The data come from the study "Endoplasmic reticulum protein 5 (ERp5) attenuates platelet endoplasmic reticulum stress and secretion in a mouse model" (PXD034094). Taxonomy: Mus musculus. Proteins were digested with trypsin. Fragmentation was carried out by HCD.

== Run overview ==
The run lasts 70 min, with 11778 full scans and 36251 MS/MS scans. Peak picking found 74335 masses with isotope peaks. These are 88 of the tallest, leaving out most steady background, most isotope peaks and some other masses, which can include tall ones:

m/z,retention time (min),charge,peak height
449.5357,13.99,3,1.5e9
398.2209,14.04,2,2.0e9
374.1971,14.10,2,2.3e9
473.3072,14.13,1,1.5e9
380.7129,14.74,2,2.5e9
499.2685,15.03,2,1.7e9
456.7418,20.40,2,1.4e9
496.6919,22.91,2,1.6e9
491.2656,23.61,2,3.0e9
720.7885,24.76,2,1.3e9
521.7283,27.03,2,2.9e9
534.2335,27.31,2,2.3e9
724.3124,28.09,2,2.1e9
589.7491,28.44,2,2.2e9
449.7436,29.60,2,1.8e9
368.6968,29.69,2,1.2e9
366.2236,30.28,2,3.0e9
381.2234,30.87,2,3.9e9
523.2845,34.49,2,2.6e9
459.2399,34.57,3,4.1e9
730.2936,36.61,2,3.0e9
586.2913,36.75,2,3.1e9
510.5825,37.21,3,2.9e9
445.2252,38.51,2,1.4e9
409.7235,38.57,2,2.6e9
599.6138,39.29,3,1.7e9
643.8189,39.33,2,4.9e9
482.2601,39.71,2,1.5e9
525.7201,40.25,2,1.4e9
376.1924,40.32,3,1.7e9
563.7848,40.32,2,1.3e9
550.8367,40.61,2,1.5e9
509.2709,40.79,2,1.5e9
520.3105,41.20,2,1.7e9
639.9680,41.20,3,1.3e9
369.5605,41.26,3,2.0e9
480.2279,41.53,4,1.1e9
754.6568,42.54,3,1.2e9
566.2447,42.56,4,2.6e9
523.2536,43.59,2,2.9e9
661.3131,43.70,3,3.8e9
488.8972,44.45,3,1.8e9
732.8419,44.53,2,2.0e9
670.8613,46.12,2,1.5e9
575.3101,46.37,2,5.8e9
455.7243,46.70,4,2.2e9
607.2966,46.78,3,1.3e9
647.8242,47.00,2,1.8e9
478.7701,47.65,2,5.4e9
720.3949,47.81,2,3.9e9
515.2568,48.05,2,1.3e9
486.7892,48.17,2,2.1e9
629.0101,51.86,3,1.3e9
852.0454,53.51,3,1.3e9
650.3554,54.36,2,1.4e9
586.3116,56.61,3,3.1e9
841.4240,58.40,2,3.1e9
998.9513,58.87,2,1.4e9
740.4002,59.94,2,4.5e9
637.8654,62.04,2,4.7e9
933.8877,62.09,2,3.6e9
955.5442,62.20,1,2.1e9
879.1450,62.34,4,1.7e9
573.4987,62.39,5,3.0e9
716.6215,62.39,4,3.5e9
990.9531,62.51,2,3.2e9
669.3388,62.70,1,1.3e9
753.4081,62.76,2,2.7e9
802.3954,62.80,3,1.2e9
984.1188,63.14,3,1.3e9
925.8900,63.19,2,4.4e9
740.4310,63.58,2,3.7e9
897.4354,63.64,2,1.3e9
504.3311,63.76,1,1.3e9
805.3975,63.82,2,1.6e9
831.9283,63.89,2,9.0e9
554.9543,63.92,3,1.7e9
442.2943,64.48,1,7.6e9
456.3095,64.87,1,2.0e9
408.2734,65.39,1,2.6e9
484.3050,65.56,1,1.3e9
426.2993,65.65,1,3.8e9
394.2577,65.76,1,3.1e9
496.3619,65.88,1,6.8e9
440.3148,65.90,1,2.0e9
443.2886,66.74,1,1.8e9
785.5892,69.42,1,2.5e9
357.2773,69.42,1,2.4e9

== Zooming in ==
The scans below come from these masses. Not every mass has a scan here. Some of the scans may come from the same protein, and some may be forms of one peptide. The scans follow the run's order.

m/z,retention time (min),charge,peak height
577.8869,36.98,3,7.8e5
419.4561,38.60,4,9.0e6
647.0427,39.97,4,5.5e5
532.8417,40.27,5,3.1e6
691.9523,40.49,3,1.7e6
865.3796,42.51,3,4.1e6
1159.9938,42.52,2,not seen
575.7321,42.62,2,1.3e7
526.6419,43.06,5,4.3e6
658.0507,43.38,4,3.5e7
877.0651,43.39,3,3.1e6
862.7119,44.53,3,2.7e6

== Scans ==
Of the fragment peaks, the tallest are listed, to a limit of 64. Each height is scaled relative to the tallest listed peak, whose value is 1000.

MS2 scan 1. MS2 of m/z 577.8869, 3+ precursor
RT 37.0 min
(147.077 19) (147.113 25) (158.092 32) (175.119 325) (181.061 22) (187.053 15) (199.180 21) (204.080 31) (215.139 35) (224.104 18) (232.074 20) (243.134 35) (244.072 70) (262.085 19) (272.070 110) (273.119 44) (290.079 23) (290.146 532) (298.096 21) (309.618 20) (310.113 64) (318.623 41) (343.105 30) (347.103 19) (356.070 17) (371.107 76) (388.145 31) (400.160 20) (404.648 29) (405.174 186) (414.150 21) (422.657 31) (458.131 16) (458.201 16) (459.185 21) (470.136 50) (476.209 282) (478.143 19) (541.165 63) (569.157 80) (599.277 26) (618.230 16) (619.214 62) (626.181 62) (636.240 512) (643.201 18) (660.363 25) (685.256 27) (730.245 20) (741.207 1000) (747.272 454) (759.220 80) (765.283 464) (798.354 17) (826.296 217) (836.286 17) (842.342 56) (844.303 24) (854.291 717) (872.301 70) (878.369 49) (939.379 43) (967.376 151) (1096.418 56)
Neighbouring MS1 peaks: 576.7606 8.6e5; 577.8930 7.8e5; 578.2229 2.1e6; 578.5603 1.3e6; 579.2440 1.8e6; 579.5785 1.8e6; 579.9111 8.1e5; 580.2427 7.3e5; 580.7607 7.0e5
Possible identities:
1) EC[+57.0215]C[+57.0215]HGD[-18.0106]LLEC[+57.0215]ADDR (prob. 65%)
2) EC[+57.0215]C[+57.0215]HGDLLE[-18.0106]C[+57.0215]ADDR (prob. 10%)
3) E[-18.0106]C[+57.0215]C[+57.0215]HGDLLEC[+57.0215]ADDR (prob. 10%)
4) other (prob. 15%)
Localization is not certain.
What each peak is for the first candidate: y1 175.119; y2 290.146; y3 405.174; y4 476.209; y5 636.240; y5++ 318.623; y6 765.283; y7 878.369; b2 290.079; b6 741.207; b6++ 371.107; b7 854.291; b8 967.376; b9 1096.418; y1-NH3 158.092; y2-NH3 273.119; y3-NH3 388.145; y4-H2O 458.201; y4-NH3 459.185; y5-H2O 618.230; y5-NH3 619.214; y5-H2O++ 309.618; y5-NH3++ 310.113; y6-H2O 747.272; b2-H2O 272.070; b4-H2O 569.157; b5-H2O 626.181; b7-H2O 836.286; a2 262.085; a7 826.296; a8 939.379; internal C[+57.0215]A-CO 204.080; internal LE-CO 215.139; internal C[+57.0215]A 232.074; internal LE 243.134; internal C[+57.0215]H 298.096; internal C[+57.0215]AD 347.103

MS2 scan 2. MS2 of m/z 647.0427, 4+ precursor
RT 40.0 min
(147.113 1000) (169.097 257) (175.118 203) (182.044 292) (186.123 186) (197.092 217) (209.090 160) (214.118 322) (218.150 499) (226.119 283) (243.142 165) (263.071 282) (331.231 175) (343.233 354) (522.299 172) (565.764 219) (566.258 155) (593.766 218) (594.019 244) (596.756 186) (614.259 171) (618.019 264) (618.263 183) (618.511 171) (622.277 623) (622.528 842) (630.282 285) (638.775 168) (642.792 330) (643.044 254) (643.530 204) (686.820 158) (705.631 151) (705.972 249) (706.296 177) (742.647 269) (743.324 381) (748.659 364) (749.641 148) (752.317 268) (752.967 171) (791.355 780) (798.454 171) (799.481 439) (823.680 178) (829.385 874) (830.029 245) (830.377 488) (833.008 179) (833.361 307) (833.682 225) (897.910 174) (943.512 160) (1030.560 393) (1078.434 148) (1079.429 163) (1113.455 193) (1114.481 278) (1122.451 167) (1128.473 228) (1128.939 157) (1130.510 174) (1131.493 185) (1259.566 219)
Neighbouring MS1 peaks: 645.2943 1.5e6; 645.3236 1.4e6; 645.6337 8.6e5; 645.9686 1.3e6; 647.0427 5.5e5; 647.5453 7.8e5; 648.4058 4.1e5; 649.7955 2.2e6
Possible identities:
1) VNKEC[+57.0215]C[+57.0215]HGDLLEC[+57.0215]AD[-18.0106]DRAELAK (prob. 35%)
2) VNKEC[+57.0215]C[+57.0215]HGDLLEC[+57.0215]ADD[-18.0106]RAELAK (prob. 30%)
3) VNKEC[+57.0215]C[+57.0215]HGDLLEC[+57.0215]ADDRAE[-18.0106]LAK (prob. 20%)
4) other (prob. 15%)
Localization is not certain.
What each peak is for the first candidate: y1 147.113; y2 218.150; y3 331.231; y10 1130.510; y10++ 565.764; y11 1259.566; y11++ 630.282; y12++ 686.820; y15++ 829.385; y16++ 897.910; y18+++ 705.631; y19+++ 748.659; y20+++ 791.355; y20++++ 593.766; y21++++ 622.277; b2 214.118; b19+++ 752.317; y19-H2O++ 1113.455; b2-NH3 197.092; b5-NH3 614.259; a2 186.123; precursor-NH3++++ 642.792; y20++++ isotope 594.019; y21++++ isotope 622.528; precursor-NH3++++ isotope 643.044

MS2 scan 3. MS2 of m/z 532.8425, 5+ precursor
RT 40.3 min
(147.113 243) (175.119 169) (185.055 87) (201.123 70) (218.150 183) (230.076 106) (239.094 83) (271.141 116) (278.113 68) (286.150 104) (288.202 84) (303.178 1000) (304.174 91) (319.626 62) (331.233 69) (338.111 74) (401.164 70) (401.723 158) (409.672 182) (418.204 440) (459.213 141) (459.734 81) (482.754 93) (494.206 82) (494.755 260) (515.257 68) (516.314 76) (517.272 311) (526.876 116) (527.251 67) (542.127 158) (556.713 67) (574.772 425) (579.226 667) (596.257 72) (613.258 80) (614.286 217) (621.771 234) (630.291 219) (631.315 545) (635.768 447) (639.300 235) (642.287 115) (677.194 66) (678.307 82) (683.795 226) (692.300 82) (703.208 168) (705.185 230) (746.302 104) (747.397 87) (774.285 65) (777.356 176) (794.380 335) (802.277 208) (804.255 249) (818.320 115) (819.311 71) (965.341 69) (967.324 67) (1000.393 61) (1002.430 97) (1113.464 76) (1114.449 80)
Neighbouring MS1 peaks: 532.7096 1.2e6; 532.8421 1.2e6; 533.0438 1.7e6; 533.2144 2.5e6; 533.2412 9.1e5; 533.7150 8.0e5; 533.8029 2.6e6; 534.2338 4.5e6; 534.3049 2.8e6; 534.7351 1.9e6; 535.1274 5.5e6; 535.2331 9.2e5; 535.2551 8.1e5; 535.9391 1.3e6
Possible identities:
1) [+57.0215]-VNKEC[+57.0215]C[+57.0215]HGDLLEC[+57.0215]ADDRAELAK (prob. 30%)
2) other (prob. 70%)
What each peak is: y1 147.113; y2 218.150; y3 331.233; y7++ 401.723; y9++ 494.755; y10++ 574.772; y11++ 639.300; b2 271.141; b9++ 579.226; b10++ 635.768; y2-NH3 201.123; y11-H2O++ 630.291; b11-NH3++ 683.795

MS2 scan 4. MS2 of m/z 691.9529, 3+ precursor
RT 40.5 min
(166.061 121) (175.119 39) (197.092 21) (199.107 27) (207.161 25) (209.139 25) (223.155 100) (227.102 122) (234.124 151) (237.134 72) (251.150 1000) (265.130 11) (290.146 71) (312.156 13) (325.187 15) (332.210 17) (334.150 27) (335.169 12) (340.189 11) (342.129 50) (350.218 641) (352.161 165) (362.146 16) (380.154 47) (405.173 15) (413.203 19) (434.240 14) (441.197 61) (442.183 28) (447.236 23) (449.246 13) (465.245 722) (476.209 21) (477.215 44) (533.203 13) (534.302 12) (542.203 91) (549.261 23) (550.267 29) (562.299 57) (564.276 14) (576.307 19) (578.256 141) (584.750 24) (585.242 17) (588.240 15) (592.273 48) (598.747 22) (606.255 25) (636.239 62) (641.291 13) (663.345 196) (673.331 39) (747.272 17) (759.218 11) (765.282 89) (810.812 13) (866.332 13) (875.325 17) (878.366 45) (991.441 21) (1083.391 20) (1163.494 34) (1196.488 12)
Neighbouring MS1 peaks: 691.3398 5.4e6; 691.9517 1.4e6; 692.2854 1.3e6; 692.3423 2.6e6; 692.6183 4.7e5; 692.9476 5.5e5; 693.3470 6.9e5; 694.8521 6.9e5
Possible identities:
1) VN[-17.0265]KEC[+57.0215]C[+57.0215]HGDLLEC[+57.0215]ADDR (prob. 40%)
2) other (prob. 60%)
What each peak is: y1 175.119; y2 290.146; y3 405.173; y4 476.209; y5 636.239; y6 765.282; y7 878.366; y8 991.441; y10 1163.494; y13++ 810.812; y14++ 875.325; b2 197.092; b3 325.187; b9 1083.391; b9++ 542.203; b10 1196.488; b10++ 598.747; y6-H2O 747.272; y14-H2O++ 866.332

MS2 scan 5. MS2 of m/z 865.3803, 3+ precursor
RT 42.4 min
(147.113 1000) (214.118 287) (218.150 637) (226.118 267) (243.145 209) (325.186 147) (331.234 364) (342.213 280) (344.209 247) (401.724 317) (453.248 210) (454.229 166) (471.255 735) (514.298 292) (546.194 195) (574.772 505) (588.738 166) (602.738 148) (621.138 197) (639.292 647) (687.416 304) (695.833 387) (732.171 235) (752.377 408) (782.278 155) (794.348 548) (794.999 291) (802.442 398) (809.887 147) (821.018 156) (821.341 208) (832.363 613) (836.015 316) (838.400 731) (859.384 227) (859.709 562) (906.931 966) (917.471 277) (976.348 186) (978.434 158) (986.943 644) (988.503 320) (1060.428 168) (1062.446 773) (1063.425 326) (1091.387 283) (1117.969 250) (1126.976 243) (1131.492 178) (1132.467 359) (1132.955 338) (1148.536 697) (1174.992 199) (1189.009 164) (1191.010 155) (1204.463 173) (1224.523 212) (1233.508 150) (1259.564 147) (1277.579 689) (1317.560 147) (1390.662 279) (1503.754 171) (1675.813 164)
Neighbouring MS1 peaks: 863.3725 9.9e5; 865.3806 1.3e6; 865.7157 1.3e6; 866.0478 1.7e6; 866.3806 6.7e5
Possible identities:
1) VNKEC[+47.9847]C[+57.0215]HGDLLEC[+57.0215]ADDRAELAK (prob. 90%)
What each peak is: y1 147.113; y2 218.150; y3 331.234; y6 687.416; y6++ 344.209; y7 802.442; y7++ 401.724; y8 917.471; y9 988.503; y10 1148.536; y10++ 574.772; y11 1277.579; y11++ 639.292; y12 1390.662; y12++ 695.833; y13 1503.754; y13++ 752.377; y14++ 809.887; y15 1675.813; y15++ 838.400; y16++ 906.931; y17++ 986.943; y18++ 1062.446; y19++ 1126.976; y20++ 1191.010; y20+++ 794.348; y21+++ 832.363; b2 214.118; b3 342.213; b4 471.255; b6 782.278; b9 1091.387; b9++ 546.194; b10 1204.463; b10++ 602.738; b11 1317.560; b20++ 1189.009; b21++ 1224.523; y11-H2O 1259.564; y17-NH3++ 978.434; y19-H2O++ 1117.969; b3-NH3 325.186; b4-H2O 453.248; b4-NH3 454.229; precursor-H2O+++ 859.384; precursor-NH3+++ 859.709; internal NK 243.145

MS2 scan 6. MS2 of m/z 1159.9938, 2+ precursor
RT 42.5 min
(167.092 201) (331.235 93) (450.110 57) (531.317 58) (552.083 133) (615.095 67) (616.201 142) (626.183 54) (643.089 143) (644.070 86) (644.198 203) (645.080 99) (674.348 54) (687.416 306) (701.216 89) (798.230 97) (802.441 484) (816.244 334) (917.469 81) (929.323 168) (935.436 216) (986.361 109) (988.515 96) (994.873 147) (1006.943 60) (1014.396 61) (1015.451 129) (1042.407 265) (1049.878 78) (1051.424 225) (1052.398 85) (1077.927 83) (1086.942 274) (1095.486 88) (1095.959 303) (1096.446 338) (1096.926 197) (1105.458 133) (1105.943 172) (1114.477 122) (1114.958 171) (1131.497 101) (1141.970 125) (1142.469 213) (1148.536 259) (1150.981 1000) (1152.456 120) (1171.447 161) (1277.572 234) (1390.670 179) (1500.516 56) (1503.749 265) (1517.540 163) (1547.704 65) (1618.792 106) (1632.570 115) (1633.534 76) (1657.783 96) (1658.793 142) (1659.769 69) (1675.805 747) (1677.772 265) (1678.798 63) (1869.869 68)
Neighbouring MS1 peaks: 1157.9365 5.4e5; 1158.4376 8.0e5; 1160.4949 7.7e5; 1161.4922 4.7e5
Against scan 5, this peptide measures about 275.15 Da lighter. Shared peaks include that scan's y7, y8, y9, y10, y11, y12, y13 and y15. Moved by the same mass, divided by the ion's charge: scan 5's b9 to 816.244 (b6 here), b10 to 929.323 (b7 here), b11 to 1042.407 (b8 here), b20++ to 1051.424 (b17++ here), b21++ to 1086.942 (b18++ here).
Possible identities:
1) EC[+57.0215]C[+57.0215]H[+57.0215]GDLLEC[+57.0215]ADDRAELAK (prob. 75%)
2) other (prob. 25%)
What each peak is: y3 331.235; y5 531.317; y6 687.416; y7 802.441; y8 917.469; y9 988.515; y10 1148.536; y11 1277.572; y12 1390.670; y13 1503.749; y14 1618.792; y15 1675.805; y16 1869.869; y16++ 935.436; y17++ 1015.451; y18++ 1095.486; b3 450.110; b4 644.198; b5 701.216; b6 816.244; b7 929.323; b8 1042.407; b9 1171.447; b12 1517.540; b13 1632.570; b16++ 994.873; b17++ 1051.424; b18++ 1086.942; y10-NH3 1131.497; y15-H2O 1657.783; y15-NH3 1658.793; y17-NH3++ 1006.943; b4-H2O 626.183; b6-H2O 798.230; b16-NH3++ 986.361; b18-H2O++ 1077.927; a4 616.201; precursor-H2O++ 1150.981

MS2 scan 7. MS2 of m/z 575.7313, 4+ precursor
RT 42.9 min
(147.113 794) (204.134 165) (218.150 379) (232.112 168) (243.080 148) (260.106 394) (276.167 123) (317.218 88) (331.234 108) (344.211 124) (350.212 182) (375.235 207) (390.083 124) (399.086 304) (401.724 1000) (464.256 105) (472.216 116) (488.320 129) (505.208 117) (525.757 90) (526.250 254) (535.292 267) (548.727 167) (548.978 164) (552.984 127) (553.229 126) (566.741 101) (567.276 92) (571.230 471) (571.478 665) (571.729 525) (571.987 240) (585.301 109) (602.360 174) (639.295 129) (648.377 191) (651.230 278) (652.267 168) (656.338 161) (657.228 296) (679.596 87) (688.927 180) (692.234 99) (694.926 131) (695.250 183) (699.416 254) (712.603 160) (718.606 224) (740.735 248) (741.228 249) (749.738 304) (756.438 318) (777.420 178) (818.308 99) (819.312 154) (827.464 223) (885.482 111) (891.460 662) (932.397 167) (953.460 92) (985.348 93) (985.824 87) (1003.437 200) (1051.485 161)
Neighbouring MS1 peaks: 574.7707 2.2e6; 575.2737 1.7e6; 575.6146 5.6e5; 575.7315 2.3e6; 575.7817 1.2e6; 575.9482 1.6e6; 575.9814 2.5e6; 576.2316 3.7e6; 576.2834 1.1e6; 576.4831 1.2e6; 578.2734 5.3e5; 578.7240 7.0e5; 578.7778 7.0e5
Possible identities:
1) EC[+57.0215]C[+57.0215]HGDLLEC[+57.0215]ADDRAELAK and a calcium ion in place of two protons (+37.947 Da), position not fixed by the fragments (prob. 40%)
2) other (prob. 60%)
What each peak is: y1 147.113; y2 218.150; y3 331.234; y6++ 344.211; y7++ 401.724; y11++ 639.295; b6++ 399.086; b12++ 749.738; b16++ 985.348; b16+++ 657.228; b17+++ 694.926; b18+++ 718.606; b6-H2O++ 390.083; b12-H2O++ 740.735; precursor-H2O++++ 571.230; precursor-NH3++++ 571.478; internal DRAE 472.216; precursor-NH3++++ isotope 571.729

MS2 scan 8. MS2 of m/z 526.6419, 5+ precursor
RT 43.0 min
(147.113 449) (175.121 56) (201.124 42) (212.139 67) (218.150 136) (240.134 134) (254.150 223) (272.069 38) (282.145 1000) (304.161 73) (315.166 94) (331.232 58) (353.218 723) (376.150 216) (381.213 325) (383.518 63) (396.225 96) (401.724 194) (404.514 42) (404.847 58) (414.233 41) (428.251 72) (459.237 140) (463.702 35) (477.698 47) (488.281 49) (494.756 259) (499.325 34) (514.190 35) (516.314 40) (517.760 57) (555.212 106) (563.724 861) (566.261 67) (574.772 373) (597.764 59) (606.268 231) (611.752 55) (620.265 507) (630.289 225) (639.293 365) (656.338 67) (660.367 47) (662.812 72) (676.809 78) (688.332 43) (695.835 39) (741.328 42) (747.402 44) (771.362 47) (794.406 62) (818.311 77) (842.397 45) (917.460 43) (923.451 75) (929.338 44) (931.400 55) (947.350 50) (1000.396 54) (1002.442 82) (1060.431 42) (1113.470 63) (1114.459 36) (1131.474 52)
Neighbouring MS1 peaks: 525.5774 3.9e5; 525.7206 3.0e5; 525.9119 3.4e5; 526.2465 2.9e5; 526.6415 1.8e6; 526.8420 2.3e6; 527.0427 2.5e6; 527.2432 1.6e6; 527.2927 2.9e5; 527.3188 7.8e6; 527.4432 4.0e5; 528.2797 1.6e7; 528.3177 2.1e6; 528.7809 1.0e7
Relative to scan 5, this peptide measures about 35.05 Da heavier. Shared peaks include that scan's y1, y2, y3, y7++, y8, y10++, y11++ and y12++. Moved by the same mass, divided by the ion's charge: that scan's b9++ to 563.724, b10++ to 620.265.
Possible identities:
1) [+26.0157]-VNKEC[+57.0215]C[+57.0215]HGDLLEC[+57.0215]ADDRAELAK (prob. 85%)
2) other (prob. 15%)
What each peak is: y1 147.113; y2 218.150; y3 331.232; y7++ 401.724; y8 917.460; y8++ 459.237; y9++ 494.756; y10++ 574.772; y10+++ 383.518; y11++ 639.293; y12++ 695.835; y19++ 1131.474; b2 240.134; b7++ 477.698; b9++ 563.724; b9+++ 376.150; b10++ 620.265; b11++ 676.809; b12++ 741.328; y2-NH3 201.124; y10-NH3++ 566.261; y11-H2O++ 630.289; b9-NH3++ 555.212; b10-NH3++ 611.752; a2 212.139

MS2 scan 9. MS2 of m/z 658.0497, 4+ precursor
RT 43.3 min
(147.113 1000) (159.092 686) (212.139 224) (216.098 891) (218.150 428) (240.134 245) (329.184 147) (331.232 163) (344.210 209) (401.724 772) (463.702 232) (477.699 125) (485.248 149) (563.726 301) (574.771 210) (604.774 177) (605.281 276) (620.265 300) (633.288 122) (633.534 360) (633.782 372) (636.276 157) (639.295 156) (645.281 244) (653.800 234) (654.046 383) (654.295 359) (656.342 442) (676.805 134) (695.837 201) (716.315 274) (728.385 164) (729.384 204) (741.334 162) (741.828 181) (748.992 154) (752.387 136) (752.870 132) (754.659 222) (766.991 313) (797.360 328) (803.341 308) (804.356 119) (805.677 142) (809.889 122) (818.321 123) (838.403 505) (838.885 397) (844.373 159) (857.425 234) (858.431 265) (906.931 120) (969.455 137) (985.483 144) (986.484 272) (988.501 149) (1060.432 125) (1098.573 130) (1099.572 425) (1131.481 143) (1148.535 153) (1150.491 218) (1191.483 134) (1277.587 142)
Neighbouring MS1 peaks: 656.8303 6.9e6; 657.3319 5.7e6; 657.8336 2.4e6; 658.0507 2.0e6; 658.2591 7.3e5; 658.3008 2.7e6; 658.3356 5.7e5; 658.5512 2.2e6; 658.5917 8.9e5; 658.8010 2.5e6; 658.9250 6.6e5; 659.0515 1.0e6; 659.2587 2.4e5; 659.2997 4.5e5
Same neutral mass as scan 8, in a different charge state and at about the same time. The peaks in common include scan 8's y1, y2, y3, y7++, y10++, y11++, y12++ and y19++.
Possible identities:
1) [+26.0157]-VNKEC[+57.0215]C[+57.0215]HGDLLEC[+57.0215]ADDRAELAK (prob. 75%)
2) other (prob. 25%)
What each peak is: y1 147.113; y2 218.150; y3 331.232; y6++ 344.210; y7++ 401.724; y9 988.501; y10 1148.535; y10++ 574.771; y11 1277.587; y11++ 639.295; y12++ 695.837; y13++ 752.387; y14++ 809.889; y15++ 838.403; y16++ 906.931; y19++ 1131.481; y19+++ 754.659; y20+++ 797.360; b2 240.134; b7++ 477.699; b9++ 563.726; b10++ 620.265; b11++ 676.805; b12++ 741.334; b19+++ 766.991; a2 212.139; precursor-NH3++++ 653.800; precursor-NH3++++ isotope 654.046; precursor-NH3++++ 2nd isotope 654.295

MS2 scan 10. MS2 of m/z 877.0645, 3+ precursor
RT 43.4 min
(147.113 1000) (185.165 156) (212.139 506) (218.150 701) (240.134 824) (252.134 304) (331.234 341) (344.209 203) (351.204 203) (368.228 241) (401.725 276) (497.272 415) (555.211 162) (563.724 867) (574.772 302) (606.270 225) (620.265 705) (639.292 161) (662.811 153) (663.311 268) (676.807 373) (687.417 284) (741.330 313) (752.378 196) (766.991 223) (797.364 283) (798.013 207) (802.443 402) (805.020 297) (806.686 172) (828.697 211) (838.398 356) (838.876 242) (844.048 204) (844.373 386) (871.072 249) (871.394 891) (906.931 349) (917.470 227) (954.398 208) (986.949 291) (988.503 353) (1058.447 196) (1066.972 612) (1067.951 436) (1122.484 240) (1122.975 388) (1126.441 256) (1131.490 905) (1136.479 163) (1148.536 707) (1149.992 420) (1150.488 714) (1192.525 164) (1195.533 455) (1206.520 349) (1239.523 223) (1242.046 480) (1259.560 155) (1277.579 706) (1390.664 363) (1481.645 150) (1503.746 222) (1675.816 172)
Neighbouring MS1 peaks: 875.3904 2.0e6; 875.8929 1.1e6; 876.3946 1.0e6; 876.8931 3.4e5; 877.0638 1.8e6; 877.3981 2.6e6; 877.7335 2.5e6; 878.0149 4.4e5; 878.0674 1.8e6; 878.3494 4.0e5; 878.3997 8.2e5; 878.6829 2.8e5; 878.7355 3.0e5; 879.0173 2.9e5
Same neutral mass as scan 8, in a different charge state and at about the same time. Recurring here: that scan's y1, y2, y3, y7++, y8, y10++, y11++ and y19++.
Possible identities:
1) [+26.0157]-VNKEC[+57.0215]C[+57.0215]HGDLLEC[+57.0215]ADDRAELAK (prob. 75%)
2) other (prob. 25%)
What each peak is: y1 147.113; y2 218.150; y3 331.234; y6 687.417; y6++ 344.209; y7 802.443; y7++ 401.725; y8 917.470; y9 988.503; y10 1148.536; y10++ 574.772; y11 1277.579; y11++ 639.292; y12 1390.664; y13 1503.746; y13++ 752.378; y15++ 838.398; y16++ 906.931; y17++ 986.949; y19++ 1131.490; y20++ 1195.533; b2 240.134; b3 368.228; b4 497.272; b7 954.398; b9 1126.441; b9++ 563.724; b10 1239.523; b10++ 620.265; b11++ 676.807; b12 1481.645; b12++ 741.330; b20++ 1206.520; b21++ 1242.046; y11-H2O 1259.560; y18-NH3++ 1058.447; y19-H2O++ 1122.484; y19-NH3++ 1122.975; b3-NH3 351.204; b9-NH3++ 555.211; a2 212.139; precursor-NH3+++ 871.394

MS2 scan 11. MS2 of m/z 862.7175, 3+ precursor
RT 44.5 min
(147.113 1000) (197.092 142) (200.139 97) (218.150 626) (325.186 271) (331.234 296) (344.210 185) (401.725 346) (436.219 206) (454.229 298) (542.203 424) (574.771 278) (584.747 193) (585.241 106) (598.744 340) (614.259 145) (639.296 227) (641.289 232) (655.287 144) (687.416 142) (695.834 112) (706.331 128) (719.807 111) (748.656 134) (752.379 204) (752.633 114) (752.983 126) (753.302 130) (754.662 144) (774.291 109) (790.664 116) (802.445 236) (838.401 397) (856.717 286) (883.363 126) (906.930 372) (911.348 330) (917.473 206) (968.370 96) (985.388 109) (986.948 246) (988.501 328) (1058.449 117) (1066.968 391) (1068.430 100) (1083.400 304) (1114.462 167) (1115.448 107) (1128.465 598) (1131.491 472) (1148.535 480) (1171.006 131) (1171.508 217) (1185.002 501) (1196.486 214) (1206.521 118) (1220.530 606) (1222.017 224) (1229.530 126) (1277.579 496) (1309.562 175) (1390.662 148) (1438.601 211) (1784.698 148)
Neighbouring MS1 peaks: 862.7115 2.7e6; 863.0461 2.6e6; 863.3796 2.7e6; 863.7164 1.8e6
Compared with scan 5, this peptide measures about 7.99 Da lighter. Shared peaks include scan 5's y11, y11++, y12, y12++, y13++, y15++, y16++ and y17++. Shifted by that mass, divided by the ion's charge: that scan's b6 to 774.291, b9 to 1083.400, b9++ to 542.203, b10 to 1196.486, b10++ to 598.744.
Possible identities:
1) VN[-17.0265]KEC[+57.0215]C[+57.0215]HGDLLEC[+57.0215]ADDRAELAK (prob. 75%)
2) other (prob. 25%)
What each peak is: y1 147.113; y2 218.150; y3 331.234; y6 687.416; y6++ 344.210; y7 802.445; y7++ 401.725; y8 917.473; y9 988.501; y10 1148.535; y10++ 574.771; y11 1277.579; y11++ 639.296; y12 1390.662; y12++ 695.834; y13++ 752.379; y15++ 838.401; y16++ 906.930; y17++ 986.948; y18++ 1066.968; y19++ 1131.491; y19+++ 754.662; b2 197.092; b3 325.186; b4 454.229; b5 614.259; b6 774.291; b7 911.348; b8 968.370; b9 1083.400; b9++ 542.203; b10 1196.486; b10++ 598.744; b11 1309.562; b11++ 655.287; b12 1438.601; b12++ 719.807; b15 1784.698; b19++ 1128.465; b20++ 1185.002; b21++ 1220.530; y2-H2O 200.139; y18-NH3++ 1058.449; b4-H2O 436.219; precursor-H2O+++ 856.717

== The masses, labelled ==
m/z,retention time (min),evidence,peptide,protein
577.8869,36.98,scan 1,EC[+57.0215]C[+57.0215]HGD[-18.0106]LLEC[+57.0215]ADDR (site uncertain),Alb
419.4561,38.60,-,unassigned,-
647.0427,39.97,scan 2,VNKEC[+57.0215]C[+57.0215]HGDLLEC[+57.0215]AD[-18.0106]DRAELAK (site uncertain),Alb
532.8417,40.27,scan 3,[+57.0215]-VNKEC[+57.0215]C[+57.0215]HGDLLEC[+57.0215]ADDRAELAK (only a guess),"Alb, if the peptide is right"
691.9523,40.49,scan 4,VN[-17.0265]KEC[+57.0215]C[+57.0215]HGDLLEC[+57.0215]ADDR (only a guess),"Alb, if the peptide is right"
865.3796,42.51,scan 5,VNKEC[+47.9847]C[+57.0215]HGDLLEC[+57.0215]ADDRAELAK,Alb
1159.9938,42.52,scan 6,EC[+57.0215]C[+57.0215]H[+57.0215]GDLLEC[+57.0215]ADDRAELAK (uncertain),"Alb, if the peptide is right"
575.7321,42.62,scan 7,"EC[+57.0215]C[+57.0215]HGDLLEC[+57.0215]ADDRAELAK and a calcium ion in place of two protons (+37.947 Da), position not fixed by the fragments (only a guess)","Alb, if the peptide is right"
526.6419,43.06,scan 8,[+26.0157]-VNKEC[+57.0215]C[+57.0215]HGDLLEC[+57.0215]ADDRAELAK,Alb
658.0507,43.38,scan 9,[+26.0157]-VNKEC[+57.0215]C[+57.0215]HGDLLEC[+57.0215]ADDRAELAK (uncertain),"Alb, if the peptide is right"
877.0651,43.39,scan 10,[+26.0157]-VNKEC[+57.0215]C[+57.0215]HGDLLEC[+57.0215]ADDRAELAK (uncertain),"Alb, if the peptide is right"
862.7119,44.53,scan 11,VN[-17.0265]KEC[+57.0215]C[+57.0215]HGDLLEC[+57.0215]ADDRAELAK (uncertain),"Alb, if the peptide is right"

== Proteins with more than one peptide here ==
- Scans 1, 2, 5 and 8: 2 peptides of Albumin (Alb, P07724). These scans cover residues 265-286 of its 608 residues. Scans 3, 4, 6, 7, 9, 10 and 11 may belong here too.